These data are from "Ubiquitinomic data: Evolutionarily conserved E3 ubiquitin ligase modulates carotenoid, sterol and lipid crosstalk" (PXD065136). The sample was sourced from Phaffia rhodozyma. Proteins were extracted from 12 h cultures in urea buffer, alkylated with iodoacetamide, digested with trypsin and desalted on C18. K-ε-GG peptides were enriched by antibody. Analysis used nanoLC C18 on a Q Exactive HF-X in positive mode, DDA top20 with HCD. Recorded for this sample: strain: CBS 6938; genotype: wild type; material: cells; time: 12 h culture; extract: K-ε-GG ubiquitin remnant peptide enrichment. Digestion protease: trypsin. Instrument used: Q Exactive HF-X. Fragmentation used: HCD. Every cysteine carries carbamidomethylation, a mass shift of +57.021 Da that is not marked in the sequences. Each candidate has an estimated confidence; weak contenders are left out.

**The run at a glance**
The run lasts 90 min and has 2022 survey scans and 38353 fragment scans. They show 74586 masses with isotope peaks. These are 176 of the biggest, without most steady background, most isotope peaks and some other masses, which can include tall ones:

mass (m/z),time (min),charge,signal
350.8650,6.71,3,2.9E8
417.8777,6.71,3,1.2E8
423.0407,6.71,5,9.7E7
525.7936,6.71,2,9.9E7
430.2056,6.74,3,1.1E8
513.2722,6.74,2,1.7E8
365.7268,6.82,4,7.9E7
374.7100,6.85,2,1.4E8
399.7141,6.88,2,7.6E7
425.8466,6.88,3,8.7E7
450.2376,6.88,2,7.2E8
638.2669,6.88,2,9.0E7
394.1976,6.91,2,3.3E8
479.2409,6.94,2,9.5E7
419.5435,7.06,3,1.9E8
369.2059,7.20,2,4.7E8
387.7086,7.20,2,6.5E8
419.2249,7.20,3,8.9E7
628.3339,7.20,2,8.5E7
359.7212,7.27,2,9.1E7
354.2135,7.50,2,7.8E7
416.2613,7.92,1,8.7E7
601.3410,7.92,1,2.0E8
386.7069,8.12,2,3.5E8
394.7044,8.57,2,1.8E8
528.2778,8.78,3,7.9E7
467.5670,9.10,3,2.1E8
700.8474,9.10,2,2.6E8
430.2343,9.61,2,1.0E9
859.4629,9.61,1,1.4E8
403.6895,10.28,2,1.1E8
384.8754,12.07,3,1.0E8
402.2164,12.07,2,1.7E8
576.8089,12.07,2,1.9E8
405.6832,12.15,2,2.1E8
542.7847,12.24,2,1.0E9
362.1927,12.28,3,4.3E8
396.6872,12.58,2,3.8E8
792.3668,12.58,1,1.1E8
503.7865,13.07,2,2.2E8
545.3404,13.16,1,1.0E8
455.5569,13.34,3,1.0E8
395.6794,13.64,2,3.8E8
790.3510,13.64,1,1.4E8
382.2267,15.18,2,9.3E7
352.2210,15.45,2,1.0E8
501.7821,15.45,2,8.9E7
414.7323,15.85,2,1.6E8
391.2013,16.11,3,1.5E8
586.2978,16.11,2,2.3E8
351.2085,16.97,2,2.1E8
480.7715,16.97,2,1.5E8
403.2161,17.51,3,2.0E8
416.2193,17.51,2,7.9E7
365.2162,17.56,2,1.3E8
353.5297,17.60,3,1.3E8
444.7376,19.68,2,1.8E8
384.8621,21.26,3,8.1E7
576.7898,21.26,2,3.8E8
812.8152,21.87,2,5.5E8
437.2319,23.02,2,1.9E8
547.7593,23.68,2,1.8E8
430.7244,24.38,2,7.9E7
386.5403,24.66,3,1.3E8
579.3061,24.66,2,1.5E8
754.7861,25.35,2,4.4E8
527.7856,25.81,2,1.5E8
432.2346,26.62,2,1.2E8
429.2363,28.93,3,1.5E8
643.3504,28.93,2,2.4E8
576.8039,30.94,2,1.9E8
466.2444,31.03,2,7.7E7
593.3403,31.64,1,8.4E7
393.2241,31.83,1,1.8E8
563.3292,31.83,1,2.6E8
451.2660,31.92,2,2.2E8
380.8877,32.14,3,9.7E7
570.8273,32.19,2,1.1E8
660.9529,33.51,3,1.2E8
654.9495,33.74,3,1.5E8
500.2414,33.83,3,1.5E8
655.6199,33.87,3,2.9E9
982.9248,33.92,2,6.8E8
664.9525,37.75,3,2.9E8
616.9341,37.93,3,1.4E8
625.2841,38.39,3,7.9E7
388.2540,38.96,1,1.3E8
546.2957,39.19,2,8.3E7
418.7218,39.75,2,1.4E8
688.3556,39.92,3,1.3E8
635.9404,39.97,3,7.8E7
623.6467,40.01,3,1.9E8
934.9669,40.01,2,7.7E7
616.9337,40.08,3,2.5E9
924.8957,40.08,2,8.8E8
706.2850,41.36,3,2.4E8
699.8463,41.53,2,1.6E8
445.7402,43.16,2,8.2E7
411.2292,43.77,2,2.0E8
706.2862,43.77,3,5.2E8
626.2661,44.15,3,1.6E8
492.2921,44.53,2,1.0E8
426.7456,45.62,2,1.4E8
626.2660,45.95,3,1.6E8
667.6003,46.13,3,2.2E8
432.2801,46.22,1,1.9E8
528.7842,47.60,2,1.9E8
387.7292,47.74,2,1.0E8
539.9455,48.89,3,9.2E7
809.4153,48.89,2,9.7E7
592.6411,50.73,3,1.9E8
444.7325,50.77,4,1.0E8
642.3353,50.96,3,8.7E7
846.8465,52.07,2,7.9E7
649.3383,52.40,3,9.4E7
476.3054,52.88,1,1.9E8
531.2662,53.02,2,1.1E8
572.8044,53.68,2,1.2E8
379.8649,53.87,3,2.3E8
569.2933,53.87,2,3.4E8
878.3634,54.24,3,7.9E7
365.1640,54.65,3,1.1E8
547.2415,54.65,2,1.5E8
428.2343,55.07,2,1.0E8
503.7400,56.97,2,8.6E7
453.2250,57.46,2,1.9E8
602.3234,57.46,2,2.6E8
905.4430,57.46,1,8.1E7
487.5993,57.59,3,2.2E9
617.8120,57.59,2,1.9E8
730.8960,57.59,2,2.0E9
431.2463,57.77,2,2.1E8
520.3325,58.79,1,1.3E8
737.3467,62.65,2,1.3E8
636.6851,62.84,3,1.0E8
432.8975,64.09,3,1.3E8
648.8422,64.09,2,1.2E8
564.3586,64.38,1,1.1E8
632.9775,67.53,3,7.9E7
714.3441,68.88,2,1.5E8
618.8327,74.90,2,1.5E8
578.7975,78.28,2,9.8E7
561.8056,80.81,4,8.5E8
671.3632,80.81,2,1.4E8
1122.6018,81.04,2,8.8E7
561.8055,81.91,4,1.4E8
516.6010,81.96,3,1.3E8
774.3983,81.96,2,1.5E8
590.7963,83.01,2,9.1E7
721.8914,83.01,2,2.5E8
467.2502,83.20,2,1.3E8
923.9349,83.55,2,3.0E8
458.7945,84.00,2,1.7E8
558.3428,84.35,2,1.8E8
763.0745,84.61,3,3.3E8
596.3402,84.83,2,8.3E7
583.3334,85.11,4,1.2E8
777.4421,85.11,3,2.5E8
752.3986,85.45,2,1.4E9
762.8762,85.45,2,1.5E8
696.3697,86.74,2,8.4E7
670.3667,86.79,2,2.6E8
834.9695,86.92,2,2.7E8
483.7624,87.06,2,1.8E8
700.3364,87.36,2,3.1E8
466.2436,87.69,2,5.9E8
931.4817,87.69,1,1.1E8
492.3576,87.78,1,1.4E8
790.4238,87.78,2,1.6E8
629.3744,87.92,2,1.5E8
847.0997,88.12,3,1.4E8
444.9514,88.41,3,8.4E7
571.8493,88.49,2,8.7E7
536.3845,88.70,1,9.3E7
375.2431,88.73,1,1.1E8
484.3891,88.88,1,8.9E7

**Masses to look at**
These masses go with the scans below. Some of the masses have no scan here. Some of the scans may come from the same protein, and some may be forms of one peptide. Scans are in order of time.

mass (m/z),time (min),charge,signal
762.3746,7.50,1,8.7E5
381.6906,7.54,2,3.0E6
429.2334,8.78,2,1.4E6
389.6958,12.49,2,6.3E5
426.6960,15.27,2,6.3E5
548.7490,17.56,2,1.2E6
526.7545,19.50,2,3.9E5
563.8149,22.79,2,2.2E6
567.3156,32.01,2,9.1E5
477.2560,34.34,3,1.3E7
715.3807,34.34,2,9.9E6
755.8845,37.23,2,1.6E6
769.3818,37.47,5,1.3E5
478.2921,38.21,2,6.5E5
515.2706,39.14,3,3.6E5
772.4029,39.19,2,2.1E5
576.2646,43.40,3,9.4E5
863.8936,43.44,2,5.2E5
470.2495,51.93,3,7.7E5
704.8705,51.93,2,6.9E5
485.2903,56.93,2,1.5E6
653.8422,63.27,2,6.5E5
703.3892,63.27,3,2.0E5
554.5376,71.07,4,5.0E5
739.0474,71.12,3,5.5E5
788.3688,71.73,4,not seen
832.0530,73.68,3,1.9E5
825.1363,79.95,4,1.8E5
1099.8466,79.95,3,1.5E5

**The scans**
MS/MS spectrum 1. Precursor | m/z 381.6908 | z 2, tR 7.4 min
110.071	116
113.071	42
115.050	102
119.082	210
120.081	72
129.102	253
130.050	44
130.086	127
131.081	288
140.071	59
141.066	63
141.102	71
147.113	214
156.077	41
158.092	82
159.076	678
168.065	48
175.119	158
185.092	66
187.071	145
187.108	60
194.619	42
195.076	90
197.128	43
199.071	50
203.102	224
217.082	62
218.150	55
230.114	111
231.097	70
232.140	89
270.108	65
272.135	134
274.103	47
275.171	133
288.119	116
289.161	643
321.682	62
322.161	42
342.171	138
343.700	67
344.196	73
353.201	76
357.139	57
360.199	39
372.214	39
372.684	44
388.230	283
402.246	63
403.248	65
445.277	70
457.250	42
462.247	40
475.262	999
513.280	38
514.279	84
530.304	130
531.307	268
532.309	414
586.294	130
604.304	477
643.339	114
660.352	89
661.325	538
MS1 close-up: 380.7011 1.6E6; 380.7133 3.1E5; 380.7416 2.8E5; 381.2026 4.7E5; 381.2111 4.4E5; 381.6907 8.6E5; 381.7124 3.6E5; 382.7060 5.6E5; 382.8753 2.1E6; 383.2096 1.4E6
Peaks accounted for: 175.119 y1; 232.140 y2; 289.161 y3; 388.230 y4; 194.619 y4²⁺; 475.262 y5; 604.304 y6; 661.325 y7; 159.076 b2; 288.119 b3; 158.092 y1-NH3; 272.135 y3-NH3; 457.250 y5-H2O; 586.294 y6-H2O; 322.161 y7-H2O²⁺; 141.066 b2-H2O; 270.108 b3-H2O; 357.139 b4-H2O; 131.081 a2; 372.684 precursor-H2O²⁺; 115.050 int. GG; 187.071 int. GE; 187.108 int. SV; 199.071 int. ES-H2O; 217.082 int. ES; 274.103 int. GES
Peptide call: TGESVGGR
Assignment confidence: 0.99
Also possible: none

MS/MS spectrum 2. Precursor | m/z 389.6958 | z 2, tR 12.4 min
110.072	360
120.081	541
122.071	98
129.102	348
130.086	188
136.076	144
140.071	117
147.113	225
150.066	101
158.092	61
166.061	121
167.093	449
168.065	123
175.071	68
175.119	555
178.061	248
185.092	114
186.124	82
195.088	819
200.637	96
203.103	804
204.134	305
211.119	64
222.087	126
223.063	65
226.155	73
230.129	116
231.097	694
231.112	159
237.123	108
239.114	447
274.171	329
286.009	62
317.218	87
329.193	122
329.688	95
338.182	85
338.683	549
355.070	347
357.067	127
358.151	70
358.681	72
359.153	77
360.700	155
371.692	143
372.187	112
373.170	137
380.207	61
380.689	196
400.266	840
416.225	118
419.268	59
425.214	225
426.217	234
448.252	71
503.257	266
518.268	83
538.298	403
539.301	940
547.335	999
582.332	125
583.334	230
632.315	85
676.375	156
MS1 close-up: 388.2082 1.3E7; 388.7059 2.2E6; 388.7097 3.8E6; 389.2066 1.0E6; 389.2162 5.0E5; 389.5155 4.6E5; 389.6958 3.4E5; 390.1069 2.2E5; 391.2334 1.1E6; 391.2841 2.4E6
Peaks accounted for: 175.119 y1; 329.193 y3; 416.225 y4; 503.257 y5; 158.092 y1-NH3; 632.315 y6-H2O; 380.689 precursor-H2O²⁺; 120.081 immonium F
Peptide call: QFSSGPR
Assignment confidence: 0.90
Also possible: none

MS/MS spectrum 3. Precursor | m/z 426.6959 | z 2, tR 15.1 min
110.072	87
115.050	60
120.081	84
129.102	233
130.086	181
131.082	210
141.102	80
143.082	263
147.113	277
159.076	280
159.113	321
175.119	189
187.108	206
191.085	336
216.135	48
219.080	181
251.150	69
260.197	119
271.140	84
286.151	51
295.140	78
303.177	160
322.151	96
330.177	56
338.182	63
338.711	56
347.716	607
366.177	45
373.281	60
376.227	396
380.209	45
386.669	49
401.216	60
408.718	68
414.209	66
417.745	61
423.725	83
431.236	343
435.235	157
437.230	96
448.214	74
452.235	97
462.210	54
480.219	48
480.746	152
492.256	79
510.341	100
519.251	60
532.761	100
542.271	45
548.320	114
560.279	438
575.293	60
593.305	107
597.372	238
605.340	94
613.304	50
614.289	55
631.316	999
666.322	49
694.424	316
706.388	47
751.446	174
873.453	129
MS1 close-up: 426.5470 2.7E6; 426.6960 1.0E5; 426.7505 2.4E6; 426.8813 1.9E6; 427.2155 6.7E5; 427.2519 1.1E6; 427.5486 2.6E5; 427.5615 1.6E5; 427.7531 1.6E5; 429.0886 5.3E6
Peaks accounted for: 175.119 y1; 448.214 y4; 519.251 y5; 666.322 y6; 159.076 a2; 120.081 immonium F
Peptide call: GEFAGESR
Assignment confidence: 0.80
Also possible: none of these (confidence 0.20)
Probably co-isolated: TGPSHILK (2+, m/z 426.75): 147.113 y1; 260.197 y2; 373.281 y3; 480.219 b5; 510.341 y4; 593.305 b6; 597.372 y5; 694.424 y6; 706.388 b7; 751.446 y7

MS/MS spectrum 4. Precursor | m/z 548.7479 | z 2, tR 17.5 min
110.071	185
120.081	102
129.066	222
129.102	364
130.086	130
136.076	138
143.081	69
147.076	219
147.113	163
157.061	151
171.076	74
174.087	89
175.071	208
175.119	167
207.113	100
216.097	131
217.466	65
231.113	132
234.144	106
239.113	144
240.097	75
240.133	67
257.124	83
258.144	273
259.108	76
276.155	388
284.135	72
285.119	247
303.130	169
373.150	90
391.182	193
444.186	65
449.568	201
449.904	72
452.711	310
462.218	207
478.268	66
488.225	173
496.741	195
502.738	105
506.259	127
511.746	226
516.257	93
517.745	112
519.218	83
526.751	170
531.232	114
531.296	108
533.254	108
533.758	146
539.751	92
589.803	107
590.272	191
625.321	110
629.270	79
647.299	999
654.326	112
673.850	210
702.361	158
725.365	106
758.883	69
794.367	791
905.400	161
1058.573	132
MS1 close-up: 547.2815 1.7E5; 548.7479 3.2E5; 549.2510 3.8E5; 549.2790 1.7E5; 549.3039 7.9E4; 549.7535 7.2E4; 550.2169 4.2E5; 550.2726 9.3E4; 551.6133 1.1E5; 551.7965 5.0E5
Peaks accounted for: 147.113 y1; 276.155 y2; 391.182 y3; 462.218 y4; 533.254 y5; 590.272 y6; 647.299 y7; 794.367 y8; 175.071 b2; 303.130 b3; 129.102 y1-H2O; 130.086 y1-NH3; 258.144 y2-H2O; 905.400 y9-NH3; 452.711 y9-H2O²⁺; 157.061 b2-H2O; 285.119 b3-H2O; 147.076 a2; 129.066 int. GA; 143.081 int. AA; 216.097 int. SQ; 257.124 int. GGAA; 120.081 immonium F
Peptide call: SSQFGGAADEK
Assignment confidence: 0.99
Also possible: none

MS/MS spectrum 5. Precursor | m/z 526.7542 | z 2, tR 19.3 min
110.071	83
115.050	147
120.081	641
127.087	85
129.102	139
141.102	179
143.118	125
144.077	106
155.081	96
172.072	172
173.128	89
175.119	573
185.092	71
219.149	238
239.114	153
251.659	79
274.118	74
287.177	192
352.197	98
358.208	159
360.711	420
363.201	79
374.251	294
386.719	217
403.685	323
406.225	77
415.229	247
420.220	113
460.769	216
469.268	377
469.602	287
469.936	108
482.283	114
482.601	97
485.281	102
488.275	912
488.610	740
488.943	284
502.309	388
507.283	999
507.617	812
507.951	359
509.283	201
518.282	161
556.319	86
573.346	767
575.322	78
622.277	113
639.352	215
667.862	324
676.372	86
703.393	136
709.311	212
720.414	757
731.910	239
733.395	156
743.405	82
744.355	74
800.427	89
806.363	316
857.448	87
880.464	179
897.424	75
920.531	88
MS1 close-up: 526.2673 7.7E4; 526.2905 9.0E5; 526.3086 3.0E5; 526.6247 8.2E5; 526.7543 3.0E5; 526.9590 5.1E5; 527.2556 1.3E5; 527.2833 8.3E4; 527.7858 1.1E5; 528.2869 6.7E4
Peaks accounted for: 175.119 y1; 420.220 y4; 622.277 y6; 709.311 y7; 806.363 y8; 403.685 y8²⁺; 219.149 a2; 120.081 immonium F
Peptide call: FVPSSDTGSR
Assignment confidence: 0.85
Also possible: none of these (confidence 0.15)

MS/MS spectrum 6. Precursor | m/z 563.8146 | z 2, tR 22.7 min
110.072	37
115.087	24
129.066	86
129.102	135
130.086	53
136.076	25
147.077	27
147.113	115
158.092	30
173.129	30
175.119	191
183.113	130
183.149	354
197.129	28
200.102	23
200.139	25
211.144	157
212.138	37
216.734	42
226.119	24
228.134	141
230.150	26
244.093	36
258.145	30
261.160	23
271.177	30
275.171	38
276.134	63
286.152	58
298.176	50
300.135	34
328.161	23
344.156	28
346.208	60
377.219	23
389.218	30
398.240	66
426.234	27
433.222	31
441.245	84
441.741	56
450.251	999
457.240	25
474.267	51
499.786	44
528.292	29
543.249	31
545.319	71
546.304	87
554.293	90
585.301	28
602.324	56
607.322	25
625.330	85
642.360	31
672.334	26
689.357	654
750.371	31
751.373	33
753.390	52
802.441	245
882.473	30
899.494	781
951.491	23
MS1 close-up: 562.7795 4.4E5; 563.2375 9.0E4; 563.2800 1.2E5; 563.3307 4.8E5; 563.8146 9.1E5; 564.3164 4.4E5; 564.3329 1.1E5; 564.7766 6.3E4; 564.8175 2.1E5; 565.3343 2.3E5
Peaks accounted for: 147.113 y1; 275.171 y2; 346.208 y3; 474.267 y4; 602.324 y5; 689.357 y6; 802.441 y7; 899.494 y8; 450.251 y8²⁺; 499.786 y9²⁺; 129.066 b2; 228.134 b3; 129.102 y1-H2O; 130.086 y1-NH3; 258.145 y2-NH3; 457.240 y4-NH3; 585.301 y5-NH3; 672.334 y6-NH3; 882.473 y8-NH3; 441.245 y8-H2O²⁺; 441.741 y8-NH3²⁺; 200.139 a3; 183.149 int. PL-CO; 197.129 int. VP; 200.102 int. QA; 211.144 int. PL; 298.176 int. PLS; 328.161 int. QQA; 344.156 int. SQQ; 426.234 int. PLSQ; 554.293 int. PLSQQ; 625.330 int. PLSQQA
Peptide call: GAVPLSQQAQK
Assignment confidence: 0.99
Also possible: none

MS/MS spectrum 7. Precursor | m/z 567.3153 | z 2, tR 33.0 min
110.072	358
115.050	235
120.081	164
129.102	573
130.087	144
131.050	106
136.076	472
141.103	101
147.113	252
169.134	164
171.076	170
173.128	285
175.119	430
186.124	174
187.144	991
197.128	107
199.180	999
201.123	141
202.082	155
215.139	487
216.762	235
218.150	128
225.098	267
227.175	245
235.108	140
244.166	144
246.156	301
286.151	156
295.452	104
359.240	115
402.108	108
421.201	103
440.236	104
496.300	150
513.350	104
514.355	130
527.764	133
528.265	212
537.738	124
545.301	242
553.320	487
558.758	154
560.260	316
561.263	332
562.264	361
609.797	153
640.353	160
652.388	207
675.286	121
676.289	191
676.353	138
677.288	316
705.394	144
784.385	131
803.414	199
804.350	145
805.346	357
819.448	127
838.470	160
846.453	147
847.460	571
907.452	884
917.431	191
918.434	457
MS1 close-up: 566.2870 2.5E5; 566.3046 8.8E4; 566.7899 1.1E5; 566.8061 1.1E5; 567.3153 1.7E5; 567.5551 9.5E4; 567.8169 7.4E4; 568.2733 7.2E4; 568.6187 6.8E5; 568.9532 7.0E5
Peaks accounted for: 147.113 y1; 244.166 y2; 705.394 y6; 907.452 y8; 227.175 b2; 129.102 y1-H2O; 130.087 y1-NH3; 199.180 a2; 120.081 immonium F
Peptide call: IISDFEGKPK
Assignment confidence: 0.55
Also possible: none of these (confidence 0.45)

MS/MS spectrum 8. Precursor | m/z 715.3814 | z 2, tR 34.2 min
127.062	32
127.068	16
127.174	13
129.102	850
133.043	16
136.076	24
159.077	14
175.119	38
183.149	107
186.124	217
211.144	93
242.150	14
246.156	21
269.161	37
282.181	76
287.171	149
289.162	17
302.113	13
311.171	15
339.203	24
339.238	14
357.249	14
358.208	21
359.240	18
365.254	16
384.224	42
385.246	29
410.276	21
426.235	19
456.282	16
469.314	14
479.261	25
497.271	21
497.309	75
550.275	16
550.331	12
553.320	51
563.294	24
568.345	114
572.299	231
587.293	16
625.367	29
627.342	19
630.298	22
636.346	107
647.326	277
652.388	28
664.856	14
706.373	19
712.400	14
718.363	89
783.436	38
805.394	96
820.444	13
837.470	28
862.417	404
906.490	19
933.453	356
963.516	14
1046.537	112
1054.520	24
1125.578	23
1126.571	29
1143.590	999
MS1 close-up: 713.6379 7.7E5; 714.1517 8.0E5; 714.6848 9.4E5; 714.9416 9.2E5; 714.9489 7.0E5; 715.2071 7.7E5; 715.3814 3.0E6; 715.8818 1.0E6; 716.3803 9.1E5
Peaks accounted for: 175.119 y1; 289.162 y3; 550.275 y6; 647.326 y7; 718.363 y8; 805.394 y9; 862.417 y10; 933.453 y11; 1046.537 y12; 1143.590 y13; 572.299 y13²⁺; 636.346 y14²⁺; 664.856 y15²⁺; 159.077 b2; 287.171 b3; 384.224 b4; 497.309 b5; 568.345 b6; 625.367 b7; 712.400 b8; 783.436 b9; 630.298 y7-NH3; 1125.578 y13-H2O; 1126.571 y13-NH3; 563.294 y13-H2O²⁺; 627.342 y14-H2O²⁺; 269.161 b3-H2O; 550.331 b6-H2O; 469.314 a5; 706.373 precursor-H2O²⁺; 183.149 int. PL-CO; 186.124 int. GK; 211.144 int. PL; 242.150 int. LAG; 282.181 int. PLA; 339.203 int. PLAG; 339.238 int. KPL; 410.276 int. KPLA; 426.235 int. PLAGS; 497.271 int. PLAGSA
Peptide call: TGKPLAGSAPGGFGGR
Assignment confidence: 0.99
Also possible: none

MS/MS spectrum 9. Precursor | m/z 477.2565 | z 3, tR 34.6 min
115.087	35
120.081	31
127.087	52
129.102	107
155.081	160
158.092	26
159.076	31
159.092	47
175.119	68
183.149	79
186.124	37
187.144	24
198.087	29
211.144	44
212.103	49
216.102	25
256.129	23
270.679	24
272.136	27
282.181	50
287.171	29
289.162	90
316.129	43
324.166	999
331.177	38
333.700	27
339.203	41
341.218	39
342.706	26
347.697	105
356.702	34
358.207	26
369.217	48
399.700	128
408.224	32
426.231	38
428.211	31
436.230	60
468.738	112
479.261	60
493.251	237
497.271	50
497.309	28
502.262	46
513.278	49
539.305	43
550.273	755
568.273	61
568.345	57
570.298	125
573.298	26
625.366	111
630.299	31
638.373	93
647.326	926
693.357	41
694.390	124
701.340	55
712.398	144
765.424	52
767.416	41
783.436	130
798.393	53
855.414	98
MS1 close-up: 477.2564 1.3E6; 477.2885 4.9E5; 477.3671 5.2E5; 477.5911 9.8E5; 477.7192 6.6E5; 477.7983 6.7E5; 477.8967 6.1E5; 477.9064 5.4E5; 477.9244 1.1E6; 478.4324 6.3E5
Same neutral mass as scan 8, in a different charge state and at about the same time. The peaks in common include scan 8's b6, b7, b8, b9, y1, y3, y6 and y7.
Peaks accounted for: 175.119 y1; 289.162 y3; 436.230 y4; 493.251 y5; 550.273 y6; 647.326 y7; 324.166 y7²⁺; 159.076 b2; 287.171 b3; 497.309 b5; 568.345 b6; 625.366 b7; 712.398 b8; 356.702 b8²⁺; 783.436 b9; 158.092 y1-NH3; 272.136 y3-NH3; 630.299 y7-NH3; 701.340 y8-NH3; 694.390 b8-H2O; 347.697 b8-H2O²⁺; 765.424 b9-H2O; 127.087 int. PG-CO; 155.081 int. PG; 183.149 int. PL-CO; 186.124 int. GK; 211.144 int. PL; 212.103 int. PGG; 256.129 int. SAP; 282.181 int. PLA; 339.203 int. PLAG; 426.231 int. PLAGS; 497.271 int. PLAGSA; 120.081 immonium F
Peptide call: TGKPLAGSAPGGFGGR
Assignment confidence: 0.99
Also possible: none

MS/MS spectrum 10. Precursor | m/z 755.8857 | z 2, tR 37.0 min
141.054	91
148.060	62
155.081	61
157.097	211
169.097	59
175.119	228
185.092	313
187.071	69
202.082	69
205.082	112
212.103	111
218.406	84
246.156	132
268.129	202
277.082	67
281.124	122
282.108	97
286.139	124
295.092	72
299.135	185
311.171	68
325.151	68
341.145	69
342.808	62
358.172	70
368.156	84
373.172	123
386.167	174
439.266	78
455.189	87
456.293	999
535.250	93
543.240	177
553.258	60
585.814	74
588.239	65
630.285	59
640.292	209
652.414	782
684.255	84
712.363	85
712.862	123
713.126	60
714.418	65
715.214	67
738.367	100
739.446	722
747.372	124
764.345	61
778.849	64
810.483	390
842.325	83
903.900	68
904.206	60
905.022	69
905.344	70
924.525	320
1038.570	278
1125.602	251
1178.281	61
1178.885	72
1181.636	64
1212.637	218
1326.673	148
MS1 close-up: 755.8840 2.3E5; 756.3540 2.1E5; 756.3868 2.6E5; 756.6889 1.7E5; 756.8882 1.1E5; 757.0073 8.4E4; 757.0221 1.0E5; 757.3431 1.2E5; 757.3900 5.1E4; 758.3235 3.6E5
Peaks accounted for: 175.119 y1; 246.156 y2; 456.293 y4; 652.414 y6; 739.446 y7; 810.483 y8; 924.525 y9; 1038.570 y10; 1125.602 y11; 1212.637 y12; 1326.673 y13; 712.363 y14²⁺; 185.092 b2; 299.135 b3; 386.167 b4; 439.266 y4-NH3; 281.124 b3-H2O; 282.108 b3-NH3; 368.156 b4-H2O; 455.189 b5-H2O; 684.255 b7-NH3; 842.325 b9-NH3; 157.097 a2; 358.172 a4; 747.372 precursor-NH3²⁺; 202.082 int. NS; 212.103 int. PN; 712.862 y14²⁺ iso1
Peptide call: SPNSSNNASPVPLAR
Assignment confidence: 0.99
Also possible: none

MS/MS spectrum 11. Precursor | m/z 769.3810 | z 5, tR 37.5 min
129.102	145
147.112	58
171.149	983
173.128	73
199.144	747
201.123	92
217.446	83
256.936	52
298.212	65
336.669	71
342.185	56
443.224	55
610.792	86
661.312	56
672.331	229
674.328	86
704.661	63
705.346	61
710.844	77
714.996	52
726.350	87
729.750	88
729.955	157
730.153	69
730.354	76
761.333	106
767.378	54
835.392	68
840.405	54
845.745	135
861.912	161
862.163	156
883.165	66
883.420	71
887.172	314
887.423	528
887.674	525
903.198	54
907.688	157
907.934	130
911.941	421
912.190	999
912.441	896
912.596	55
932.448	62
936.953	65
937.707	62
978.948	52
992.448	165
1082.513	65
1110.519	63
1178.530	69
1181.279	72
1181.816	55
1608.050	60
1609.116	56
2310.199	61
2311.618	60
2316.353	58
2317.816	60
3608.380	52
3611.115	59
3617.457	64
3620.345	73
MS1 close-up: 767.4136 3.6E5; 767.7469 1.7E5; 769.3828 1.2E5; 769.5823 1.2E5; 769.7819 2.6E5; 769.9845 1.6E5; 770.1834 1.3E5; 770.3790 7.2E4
Peaks accounted for: none
Peptide call: not identified

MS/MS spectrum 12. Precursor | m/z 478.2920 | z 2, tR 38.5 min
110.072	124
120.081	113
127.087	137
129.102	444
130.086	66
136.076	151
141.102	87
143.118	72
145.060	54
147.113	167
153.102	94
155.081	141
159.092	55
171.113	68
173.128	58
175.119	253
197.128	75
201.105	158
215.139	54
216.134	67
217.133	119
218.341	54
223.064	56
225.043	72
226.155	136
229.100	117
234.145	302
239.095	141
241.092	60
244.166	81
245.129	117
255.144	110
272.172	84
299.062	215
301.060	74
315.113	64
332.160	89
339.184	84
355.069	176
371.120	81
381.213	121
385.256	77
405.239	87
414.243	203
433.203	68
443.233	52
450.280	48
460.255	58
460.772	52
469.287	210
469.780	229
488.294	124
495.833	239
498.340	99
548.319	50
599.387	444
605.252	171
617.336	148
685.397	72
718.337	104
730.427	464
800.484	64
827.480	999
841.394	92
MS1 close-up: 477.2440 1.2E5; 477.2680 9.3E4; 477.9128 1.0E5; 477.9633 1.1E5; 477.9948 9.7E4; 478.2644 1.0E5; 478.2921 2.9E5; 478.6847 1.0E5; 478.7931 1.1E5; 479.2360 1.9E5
Peaks accounted for: 175.119 y1; 272.172 y2; 385.256 y3; 498.340 y4; 599.387 y5; 730.427 y6; 827.480 y7; 414.243 y7²⁺; 226.155 b2; 255.144 y2-NH3; 405.239 y7-H2O²⁺; 339.184 b3-H2O; 469.287 precursor-H2O²⁺; 469.780 precursor-NH3²⁺; 443.233 int. PMTL
Peptide call: KPMTLLPR
Assignment confidence: 0.99
Also possible: none

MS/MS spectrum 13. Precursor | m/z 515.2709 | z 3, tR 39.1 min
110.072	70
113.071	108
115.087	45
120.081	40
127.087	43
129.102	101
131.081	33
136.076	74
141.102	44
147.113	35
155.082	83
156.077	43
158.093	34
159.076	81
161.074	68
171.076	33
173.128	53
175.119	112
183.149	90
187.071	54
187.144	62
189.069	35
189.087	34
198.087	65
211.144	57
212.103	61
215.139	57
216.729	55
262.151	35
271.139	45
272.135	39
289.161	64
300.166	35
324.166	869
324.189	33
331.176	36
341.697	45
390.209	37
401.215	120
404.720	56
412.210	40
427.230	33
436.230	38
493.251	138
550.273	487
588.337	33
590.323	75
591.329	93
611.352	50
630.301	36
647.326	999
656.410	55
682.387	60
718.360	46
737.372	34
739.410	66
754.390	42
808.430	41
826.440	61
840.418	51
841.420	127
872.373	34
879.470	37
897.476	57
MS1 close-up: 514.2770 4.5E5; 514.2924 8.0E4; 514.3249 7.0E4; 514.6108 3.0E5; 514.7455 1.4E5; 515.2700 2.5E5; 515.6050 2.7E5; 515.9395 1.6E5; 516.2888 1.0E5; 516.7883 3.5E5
Against scan 8, this peptide measures about 114.04 Da heavier. Recurring here: scan 8's b2, y1, y3, y6, y7 and y8. Moved by the same mass: scan 8's b3 to 401.215, b5 to 611.352, b6 to 682.387, b7 to 739.410, b8 to 826.440.
Peaks accounted for: 175.119 y1; 289.161 y3; 436.230 y4; 493.251 y5; 550.273 y6; 647.326 y7; 324.166 y7²⁺; 718.360 y8; 159.076 b2; 401.215 b3; 611.352 b5; 682.387 b6; 341.697 b6²⁺; 739.410 b7; 826.440 b8; 897.476 b9; 158.093 y1-NH3; 272.135 y3-NH3; 630.301 y7-NH3; 808.430 b8-H2O; 404.720 b8-H2O²⁺; 879.470 b9-H2O; 131.081 a2; 127.087 int. PG-CO; 155.082 int. PG; 183.149 int. PL-CO; 211.144 int. PL; 212.103 int. PGG; 300.166 int. GK[GG]; 120.081 immonium F
Peptide call: TGK[GG]PLAGSAPGGFGGR
Assignment confidence: 0.99
Also possible: none

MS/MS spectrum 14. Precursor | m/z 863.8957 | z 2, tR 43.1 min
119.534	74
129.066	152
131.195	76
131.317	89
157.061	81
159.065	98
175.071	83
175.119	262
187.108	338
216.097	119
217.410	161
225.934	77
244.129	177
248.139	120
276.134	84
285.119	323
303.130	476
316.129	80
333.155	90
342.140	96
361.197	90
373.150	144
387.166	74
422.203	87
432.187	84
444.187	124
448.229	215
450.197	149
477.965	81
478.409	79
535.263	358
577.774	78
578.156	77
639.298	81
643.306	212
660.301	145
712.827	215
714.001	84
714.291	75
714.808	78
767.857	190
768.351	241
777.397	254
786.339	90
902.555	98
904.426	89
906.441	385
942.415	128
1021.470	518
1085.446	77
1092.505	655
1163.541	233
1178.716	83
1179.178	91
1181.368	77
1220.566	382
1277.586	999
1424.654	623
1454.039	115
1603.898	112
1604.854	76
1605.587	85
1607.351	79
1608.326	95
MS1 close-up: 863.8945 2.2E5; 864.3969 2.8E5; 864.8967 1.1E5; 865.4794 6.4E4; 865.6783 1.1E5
Compared with scan 4, this peptide measures about 630.30 Da heavier. Shared peaks include that scan's b2 and b3. Moved by the same mass: scan 4's y1 to 777.397 (y5 here), y2 to 906.441 (y6 here), y3 to 1021.470 (y7 here), y4 to 1092.505 (y8 here), y5 to 1163.541 (y9 here).
Peaks accounted for: 175.119 y1; 361.197 y2; 448.229 y3; 535.263 y4; 777.397 y5; 906.441 y6; 1021.470 y7; 1092.505 y8; 1163.541 y9; 1220.566 y10; 1277.586 y11; 639.298 y11²⁺; 1424.654 y12; 712.827 y12²⁺; 175.071 b2; 303.130 b3; 450.197 b4; 767.857 y13-H2O²⁺; 768.351 y13-NH3²⁺; 157.061 b2-H2O; 285.119 b3-H2O; 432.187 b4-H2O; 422.203 a4; 129.066 int. GA; 216.097 int. SQ; 248.139 int. QF-CO; 276.134 int. QF; 333.155 int. QFG
Peptide call: SSQFGGAADEK[GG]SSWR
Assignment confidence: 0.99
Also possible: none

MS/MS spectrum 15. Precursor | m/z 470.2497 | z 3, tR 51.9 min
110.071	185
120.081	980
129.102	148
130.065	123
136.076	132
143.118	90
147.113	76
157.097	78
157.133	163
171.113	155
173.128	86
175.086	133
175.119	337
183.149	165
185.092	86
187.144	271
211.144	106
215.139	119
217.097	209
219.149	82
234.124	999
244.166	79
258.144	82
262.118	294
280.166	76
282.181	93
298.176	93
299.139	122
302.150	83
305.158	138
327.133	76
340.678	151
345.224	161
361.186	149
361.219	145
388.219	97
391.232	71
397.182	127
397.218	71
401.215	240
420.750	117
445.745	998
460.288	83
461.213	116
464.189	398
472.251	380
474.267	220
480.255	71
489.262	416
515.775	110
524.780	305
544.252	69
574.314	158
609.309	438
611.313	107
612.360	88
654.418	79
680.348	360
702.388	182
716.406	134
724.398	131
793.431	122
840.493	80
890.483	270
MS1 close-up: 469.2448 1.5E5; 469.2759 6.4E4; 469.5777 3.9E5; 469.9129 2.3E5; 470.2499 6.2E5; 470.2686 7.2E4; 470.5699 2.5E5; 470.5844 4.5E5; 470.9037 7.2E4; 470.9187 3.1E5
Peaks accounted for: 175.119 y1; 401.215 y3; 472.251 y4; 609.309 y5; 305.158 y5²⁺; 680.348 y6; 340.678 y6²⁺; 793.431 y7; 397.218 y7²⁺; 890.483 y8; 445.745 y8²⁺; 489.262 y9²⁺; 524.780 y10²⁺; 574.314 y11²⁺; 262.118 b2; 361.186 b3; 480.255 y9-H2O²⁺; 515.775 y10-H2O²⁺; 234.124 a2; 143.118 int. VA-CO; 157.097 int. SP-CO; 171.113 int. VA; 183.149 int. PL-CO; 185.092 int. SP; 211.144 int. PL; 258.144 int. VAS; 280.166 int. SPL-H2O; 282.181 int. PLA; 298.176 int. SPL; 110.071 immonium H; 120.081 immonium F
Peptide call: NFVASPLAHAPER
Assignment confidence: 0.99
Also possible: none

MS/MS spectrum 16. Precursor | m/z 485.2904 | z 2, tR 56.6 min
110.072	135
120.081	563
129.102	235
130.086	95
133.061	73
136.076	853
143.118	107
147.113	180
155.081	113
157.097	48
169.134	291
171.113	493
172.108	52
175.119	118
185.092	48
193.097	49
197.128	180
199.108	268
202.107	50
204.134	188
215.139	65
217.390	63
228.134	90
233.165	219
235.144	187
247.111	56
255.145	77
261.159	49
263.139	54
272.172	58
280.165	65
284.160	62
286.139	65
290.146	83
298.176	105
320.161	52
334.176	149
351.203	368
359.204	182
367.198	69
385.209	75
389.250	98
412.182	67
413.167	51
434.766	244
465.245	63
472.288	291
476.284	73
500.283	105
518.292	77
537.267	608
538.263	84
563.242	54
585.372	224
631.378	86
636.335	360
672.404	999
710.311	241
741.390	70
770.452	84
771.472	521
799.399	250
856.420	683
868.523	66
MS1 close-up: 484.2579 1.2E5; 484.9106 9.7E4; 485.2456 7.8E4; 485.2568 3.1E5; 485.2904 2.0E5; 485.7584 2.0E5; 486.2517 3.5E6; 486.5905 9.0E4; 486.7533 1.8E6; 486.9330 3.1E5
Peaks accounted for: 175.119 y1; 272.172 y2; 359.204 y3; 472.288 y4; 585.372 y5; 672.404 y6; 771.472 y7; 868.523 y8; 434.766 y8²⁺; 199.108 b2; 298.176 b3; 385.209 b4; 255.145 y2-NH3; 228.134 y4-NH3²⁺; 280.165 b3-H2O; 367.198 b4-H2O; 171.113 a2; 476.284 precursor-H2O²⁺; 284.160 int. PVS
Peptide call: TPVSLLSPR
Assignment confidence: 0.99
Also possible: none
Probably co-isolated: IGYVGEFGK (2+, m/z 485.26): 147.113 y1; 204.134 y2; 334.176 b3; 351.203 y3; 537.267 y5; 636.335 y6; 799.399 y7; 856.420 y8

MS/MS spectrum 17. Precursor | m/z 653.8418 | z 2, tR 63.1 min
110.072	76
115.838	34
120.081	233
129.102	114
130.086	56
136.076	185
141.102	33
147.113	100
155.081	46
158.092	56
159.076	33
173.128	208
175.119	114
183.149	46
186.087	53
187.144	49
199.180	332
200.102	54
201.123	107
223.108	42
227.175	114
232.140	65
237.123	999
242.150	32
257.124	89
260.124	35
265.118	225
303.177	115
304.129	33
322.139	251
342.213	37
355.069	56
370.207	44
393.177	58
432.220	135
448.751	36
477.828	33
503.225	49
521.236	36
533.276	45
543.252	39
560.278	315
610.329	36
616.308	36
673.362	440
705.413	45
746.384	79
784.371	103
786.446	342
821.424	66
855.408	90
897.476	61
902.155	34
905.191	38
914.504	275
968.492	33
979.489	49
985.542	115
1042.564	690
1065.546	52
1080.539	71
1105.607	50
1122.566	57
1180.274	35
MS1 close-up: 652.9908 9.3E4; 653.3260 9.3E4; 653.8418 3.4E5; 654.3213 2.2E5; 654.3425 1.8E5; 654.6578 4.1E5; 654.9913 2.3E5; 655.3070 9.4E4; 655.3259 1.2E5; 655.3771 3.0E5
Peaks accounted for: 175.119 y1; 232.140 y2; 303.177 y3; 432.220 y4; 560.278 y5; 673.362 y6; 786.446 y7; 914.504 y8; 985.542 y9; 1042.564 y10; 265.118 b2; 322.139 b3; 393.177 b4; 521.236 b5; 158.092 y1-NH3; 543.252 y5-NH3; 897.476 y8-NH3; 448.751 y8-H2O²⁺; 304.129 b3-H2O; 503.225 b5-H2O; 616.308 b6-H2O; 237.123 a2; 199.180 int. LI-CO; 200.102 int. AQ; 227.175 int. LI; 242.150 int. QL; 257.124 int. GAQ; 370.207 int. GAQL; 136.076 immonium Y
Peptide call: TYGAQLIQEAGR
Assignment confidence: 0.99
Also possible: none

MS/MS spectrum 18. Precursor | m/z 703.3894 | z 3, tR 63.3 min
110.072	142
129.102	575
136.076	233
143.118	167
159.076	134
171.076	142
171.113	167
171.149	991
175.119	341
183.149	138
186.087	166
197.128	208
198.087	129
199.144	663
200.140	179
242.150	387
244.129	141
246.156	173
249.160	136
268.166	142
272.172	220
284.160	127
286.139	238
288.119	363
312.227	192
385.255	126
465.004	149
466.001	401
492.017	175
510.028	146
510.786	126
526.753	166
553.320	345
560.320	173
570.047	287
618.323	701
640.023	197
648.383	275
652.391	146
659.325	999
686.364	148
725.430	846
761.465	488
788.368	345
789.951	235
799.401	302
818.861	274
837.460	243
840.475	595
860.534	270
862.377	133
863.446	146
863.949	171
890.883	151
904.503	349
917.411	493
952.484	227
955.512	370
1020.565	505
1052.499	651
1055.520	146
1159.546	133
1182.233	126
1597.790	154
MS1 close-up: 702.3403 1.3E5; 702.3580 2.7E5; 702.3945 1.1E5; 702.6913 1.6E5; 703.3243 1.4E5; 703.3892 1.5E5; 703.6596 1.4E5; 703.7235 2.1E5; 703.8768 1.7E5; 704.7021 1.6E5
Peaks accounted for: 175.119 y1; 659.325 y5; 788.368 y6; 917.411 y7; 1159.546 y8; 1597.790 y12; 799.401 y12²⁺; 863.446 y13²⁺; 955.512 y15²⁺; 199.144 b2; 312.227 b3; 171.149 a2; 863.949 y13²⁺ iso1
Peptide call: VVLAKPIEVK[GG]EEPSNWR
Assignment confidence: 0.99
Also possible: none

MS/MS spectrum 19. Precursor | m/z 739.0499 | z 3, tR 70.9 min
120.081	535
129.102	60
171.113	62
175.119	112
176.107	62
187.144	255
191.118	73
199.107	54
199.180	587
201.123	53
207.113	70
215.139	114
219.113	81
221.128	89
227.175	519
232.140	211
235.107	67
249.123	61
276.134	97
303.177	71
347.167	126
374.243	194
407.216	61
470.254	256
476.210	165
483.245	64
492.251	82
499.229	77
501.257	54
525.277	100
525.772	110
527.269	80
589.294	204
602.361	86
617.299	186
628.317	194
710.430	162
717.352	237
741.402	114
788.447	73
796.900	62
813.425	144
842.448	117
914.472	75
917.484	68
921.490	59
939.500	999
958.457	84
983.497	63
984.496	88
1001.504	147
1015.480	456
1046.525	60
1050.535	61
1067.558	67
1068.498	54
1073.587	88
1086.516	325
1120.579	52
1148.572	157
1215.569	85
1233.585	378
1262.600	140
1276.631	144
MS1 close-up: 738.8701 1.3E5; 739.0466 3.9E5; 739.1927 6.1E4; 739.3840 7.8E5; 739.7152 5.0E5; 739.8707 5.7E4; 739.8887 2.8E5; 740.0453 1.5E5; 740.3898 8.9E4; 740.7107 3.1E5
Peaks accounted for: 175.119 y1; 303.177 y2; 527.269 y4; 628.317 y5; 741.402 y6; 842.448 y7; 939.500 y8; 470.254 y8²⁺; 1067.558 y9; 199.107 b2; 617.299 b5; 813.425 b7; 407.216 b7²⁺; 914.472 b8; 1001.504 b9; 501.257 b9²⁺; 1148.572 b10; 1276.631 b11; 921.490 y8-H2O; 1050.535 y9-NH3; 525.277 y9-H2O²⁺; 525.772 y9-NH3²⁺; 983.497 b9-H2O; 492.251 b9-H2O²⁺; 171.113 a2; 1120.579 a10; 187.144 int. TL-CO; 201.123 int. VT; 207.113 int. SF-CO; 215.139 int. TL; 235.107 int. SF; 276.134 int. FQ; 120.081 immonium F
Peptide call: TPFRDPVTSFQPTLTSHQR
Assignment confidence: 0.99
Also possible: none

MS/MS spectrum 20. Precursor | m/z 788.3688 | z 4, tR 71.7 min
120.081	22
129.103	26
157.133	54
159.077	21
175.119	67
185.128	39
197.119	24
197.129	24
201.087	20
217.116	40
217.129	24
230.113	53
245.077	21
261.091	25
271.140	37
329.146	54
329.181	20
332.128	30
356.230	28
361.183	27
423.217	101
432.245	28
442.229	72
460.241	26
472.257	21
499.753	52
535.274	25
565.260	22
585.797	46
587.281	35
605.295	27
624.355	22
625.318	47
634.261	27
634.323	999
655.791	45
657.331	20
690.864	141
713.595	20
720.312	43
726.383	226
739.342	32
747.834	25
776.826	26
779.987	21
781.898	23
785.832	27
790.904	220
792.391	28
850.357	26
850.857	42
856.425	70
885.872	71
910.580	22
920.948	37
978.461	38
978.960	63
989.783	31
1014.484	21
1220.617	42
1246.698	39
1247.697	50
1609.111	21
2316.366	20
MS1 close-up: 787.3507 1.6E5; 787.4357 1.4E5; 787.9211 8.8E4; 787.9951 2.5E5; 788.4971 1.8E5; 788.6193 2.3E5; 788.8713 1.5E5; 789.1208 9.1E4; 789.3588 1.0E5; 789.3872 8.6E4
Peaks accounted for: 175.119 y1; 361.183 y3; 587.281 y5; 499.753 y9²⁺; 535.274 y10²⁺; 585.797 y11²⁺; 634.323 y12²⁺; 423.217 y12³⁺; 690.864 y13²⁺; 726.383 y14²⁺; 790.904 y15²⁺; 856.425 y16²⁺; 920.948 y17²⁺; 978.461 y18²⁺; 185.128 b2; 655.791 b11²⁺; 720.312 b12²⁺; 785.832 b13²⁺; 850.357 b14²⁺; 885.872 b15²⁺; 625.318 y12-H2O²⁺; 781.898 y15-H2O²⁺; 776.826 b13-H2O²⁺; 157.133 a2; 159.077 int. AS; 201.087 int. EA; 245.077 int. DE; 261.091 int. EM; 332.128 int. MEA; 850.857 b14²⁺ iso1; 978.960 y18²⁺ iso1
Peptide call: LADDK[GG]HGSWADEMEALPTAPASRPEGER
Assignment confidence: 0.99
Also possible: none

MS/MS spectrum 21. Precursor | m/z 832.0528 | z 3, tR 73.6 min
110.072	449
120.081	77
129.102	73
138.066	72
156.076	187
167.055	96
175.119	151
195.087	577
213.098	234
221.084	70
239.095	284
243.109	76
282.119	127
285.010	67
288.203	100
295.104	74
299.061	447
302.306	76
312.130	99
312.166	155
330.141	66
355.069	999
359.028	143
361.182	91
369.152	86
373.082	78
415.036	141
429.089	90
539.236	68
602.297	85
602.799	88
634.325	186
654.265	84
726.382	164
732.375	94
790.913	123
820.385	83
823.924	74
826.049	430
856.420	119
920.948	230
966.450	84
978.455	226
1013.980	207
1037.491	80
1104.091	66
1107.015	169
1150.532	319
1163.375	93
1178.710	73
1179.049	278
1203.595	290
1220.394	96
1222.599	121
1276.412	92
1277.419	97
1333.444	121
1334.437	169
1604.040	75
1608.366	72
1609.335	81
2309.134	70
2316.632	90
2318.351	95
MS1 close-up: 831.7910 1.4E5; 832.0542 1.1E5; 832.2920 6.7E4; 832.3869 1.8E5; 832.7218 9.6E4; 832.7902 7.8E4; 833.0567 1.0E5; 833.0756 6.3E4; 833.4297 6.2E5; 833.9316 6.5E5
Against scan 20, the neutral mass is about 656.31 Da lighter. Recurring here: scan 20's y1, y3, y12²⁺, y14²⁺, y15²⁺, y16²⁺, y17²⁺ and y18²⁺.
Peaks accounted for: 175.119 y1; 361.182 y3; 634.325 y12²⁺; 726.382 y14²⁺; 790.913 y15²⁺; 856.420 y16²⁺; 920.948 y17²⁺; 978.455 y18²⁺; 1013.980 y19²⁺; 1107.015 y20²⁺; 1150.532 y21²⁺; 1179.049 y22²⁺; 195.087 b2; 282.119 b3; 539.236 b5; 654.265 b6; 826.049 precursor-H2O³⁺; 110.072 immonium H
Peptide call: HGSWADEMEALPTAPASRPEGER
Assignment confidence: 0.99
Also possible: none

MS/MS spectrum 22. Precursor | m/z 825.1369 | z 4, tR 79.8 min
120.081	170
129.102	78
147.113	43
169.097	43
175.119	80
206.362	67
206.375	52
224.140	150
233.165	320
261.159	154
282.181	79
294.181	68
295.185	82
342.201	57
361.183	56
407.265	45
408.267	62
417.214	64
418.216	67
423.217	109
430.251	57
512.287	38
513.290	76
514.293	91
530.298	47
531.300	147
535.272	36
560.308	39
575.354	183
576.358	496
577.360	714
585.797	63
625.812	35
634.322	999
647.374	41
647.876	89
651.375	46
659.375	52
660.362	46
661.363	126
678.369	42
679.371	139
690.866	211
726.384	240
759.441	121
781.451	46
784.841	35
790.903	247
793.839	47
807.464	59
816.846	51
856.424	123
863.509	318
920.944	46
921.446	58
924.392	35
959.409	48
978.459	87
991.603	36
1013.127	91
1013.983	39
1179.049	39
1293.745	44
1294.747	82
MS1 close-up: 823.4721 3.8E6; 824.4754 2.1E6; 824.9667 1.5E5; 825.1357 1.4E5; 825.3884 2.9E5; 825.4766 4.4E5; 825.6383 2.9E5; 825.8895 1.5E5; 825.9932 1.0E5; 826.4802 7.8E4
Compared with scan 20, this peptide measures about 147.07 Da heavier. Shared peaks include that scan's y12²⁺, y12³⁺, y13²⁺, y14²⁺, y15²⁺, y16²⁺, y17²⁺ and y18²⁺. Moved by the same mass, divided by the ion's charge: scan 20's b12²⁺ to 793.839 (b13²⁺ here), b15²⁺ to 959.409 (b16²⁺ here).
Peaks accounted for: 175.119 y1; 361.183 y3; 535.272 y10²⁺; 585.797 y11²⁺; 634.322 y12²⁺; 423.217 y12³⁺; 690.866 y13²⁺; 726.384 y14²⁺; 790.903 y15²⁺; 856.424 y16²⁺; 920.944 y17²⁺; 978.459 y18²⁺; 1013.983 y19²⁺; 1179.049 y22²⁺; 1013.127 y27³⁺; 261.159 b2; 793.839 b13²⁺; 959.409 b16²⁺; 625.812 y12-NH3²⁺; 784.841 b13-H2O²⁺; 233.165 a2; 169.097 int. AP; 282.181 int. ALP; 120.081 immonium F; 921.446 y17²⁺ iso1
Peptide call: FLADDK[GG]HGSWADEMEALPTAPASRPEGER
Assignment confidence: 0.99
Also possible: none

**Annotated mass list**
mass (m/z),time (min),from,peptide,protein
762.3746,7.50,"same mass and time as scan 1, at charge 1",TGESVGGR,FOG: RRM domain (A0A0F7STR0)
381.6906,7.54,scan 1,TGESVGGR,FOG: RRM domain (A0A0F7STR0)
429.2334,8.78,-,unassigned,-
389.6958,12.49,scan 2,QFSSGPR,FOG: RRM domain (A0A0F7STR0)
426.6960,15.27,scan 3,GEFAGESR (uncertain),"FOG: RRM domain (A0A0F7STR0), if the peptide is right"
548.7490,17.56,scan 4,SSQFGGAADEK,FOG: RRM domain (A0A0F7STR0)
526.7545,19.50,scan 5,FVPSSDTGSR,FOG: RRM domain (A0A0F7STR0)
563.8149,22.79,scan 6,GAVPLSQQAQK,FOG: RRM domain (A0A0F7STR0)
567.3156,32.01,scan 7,IISDFEGKPK (uncertain),"FOG: RRM domain (A0A0F7STR0), if the peptide is right"
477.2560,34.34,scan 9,TGKPLAGSAPGGFGGR,FOG: RRM domain (A0A0F7STR0)
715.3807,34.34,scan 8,TGKPLAGSAPGGFGGR,FOG: RRM domain (A0A0F7STR0)
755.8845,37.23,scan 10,SPNSSNNASPVPLAR,FOG: RRM domain (A0A0F7STR0)
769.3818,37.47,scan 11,unassigned,-
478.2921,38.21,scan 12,KPMTLLPR,FOG: RRM domain (A0A0F7STR0)
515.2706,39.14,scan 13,TGK[GG]PLAGSAPGGFGGR,FOG: RRM domain (A0A0F7STR0)
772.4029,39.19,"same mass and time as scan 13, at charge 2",TGK[GG]PLAGSAPGGFGGR,FOG: RRM domain (A0A0F7STR0)
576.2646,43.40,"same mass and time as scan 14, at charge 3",SSQFGGAADEK[GG]SSWR,FOG: RRM domain (A0A0F7STR0)
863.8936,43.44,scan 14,SSQFGGAADEK[GG]SSWR,FOG: RRM domain (A0A0F7STR0)
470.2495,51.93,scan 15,NFVASPLAHAPER,FOG: RRM domain (A0A0F7STR0)
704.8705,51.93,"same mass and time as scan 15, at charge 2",NFVASPLAHAPER,FOG: RRM domain (A0A0F7STR0)
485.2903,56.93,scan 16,TPVSLLSPR,Negative regulator of Ofd1/Enhancer of translation termination 1 (A0A0F7SUA6)
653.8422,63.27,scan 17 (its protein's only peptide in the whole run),TYGAQLIQEAGR,Cyclin L (A0A0F7SG78) (rests on one peptide)
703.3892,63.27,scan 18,VVLAKPIEVK[GG]EEPSNWR,FOG: RRM domain (A0A0F7STR0)
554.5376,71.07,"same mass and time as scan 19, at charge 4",TPFRDPVTSFQPTLTSHQR,Negative regulator of Ofd1/Enhancer of translation termination 1 (A0A0F7SUA6)
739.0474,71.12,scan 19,TPFRDPVTSFQPTLTSHQR,Negative regulator of Ofd1/Enhancer of translation termination 1 (A0A0F7SUA6)
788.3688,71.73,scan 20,LADDK[GG]HGSWADEMEALPTAPASRPEGER,FOG: RRM domain (A0A0F7STR0)
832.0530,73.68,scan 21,HGSWADEMEALPTAPASRPEGER,FOG: RRM domain (A0A0F7STR0)
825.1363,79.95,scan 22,FLADDK[GG]HGSWADEMEALPTAPASRPEGER,FOG: RRM domain (A0A0F7STR0)
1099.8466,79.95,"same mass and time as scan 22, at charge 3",FLADDK[GG]HGSWADEMEALPTAPASRPEGER,FOG: RRM domain (A0A0F7STR0)

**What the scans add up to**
- Scans 1, 2, 4, 5, 6, 8, 9, 10, 12, 13, 14, 15, 18, 20, 21 and 22: 14 peptides of FOG: RRM domain (A0A0F7STR0, Phaffia rhodozyma). These scans cover residues 16-44, 141-148, 164-178, 217-226, 249-264, 293-312, 336-358, 425-441 and 447-457 of its 494 residues. Scans 3 and 7 may belong here too.
- Scans 16 and 19: 2 peptides of Negative regulator of Ofd1/Enhancer of translation termination 1 (A0A0F7SUA6, Phaffia rhodozyma). These scans cover residues 317-325 and 359-377 of its 584 residues.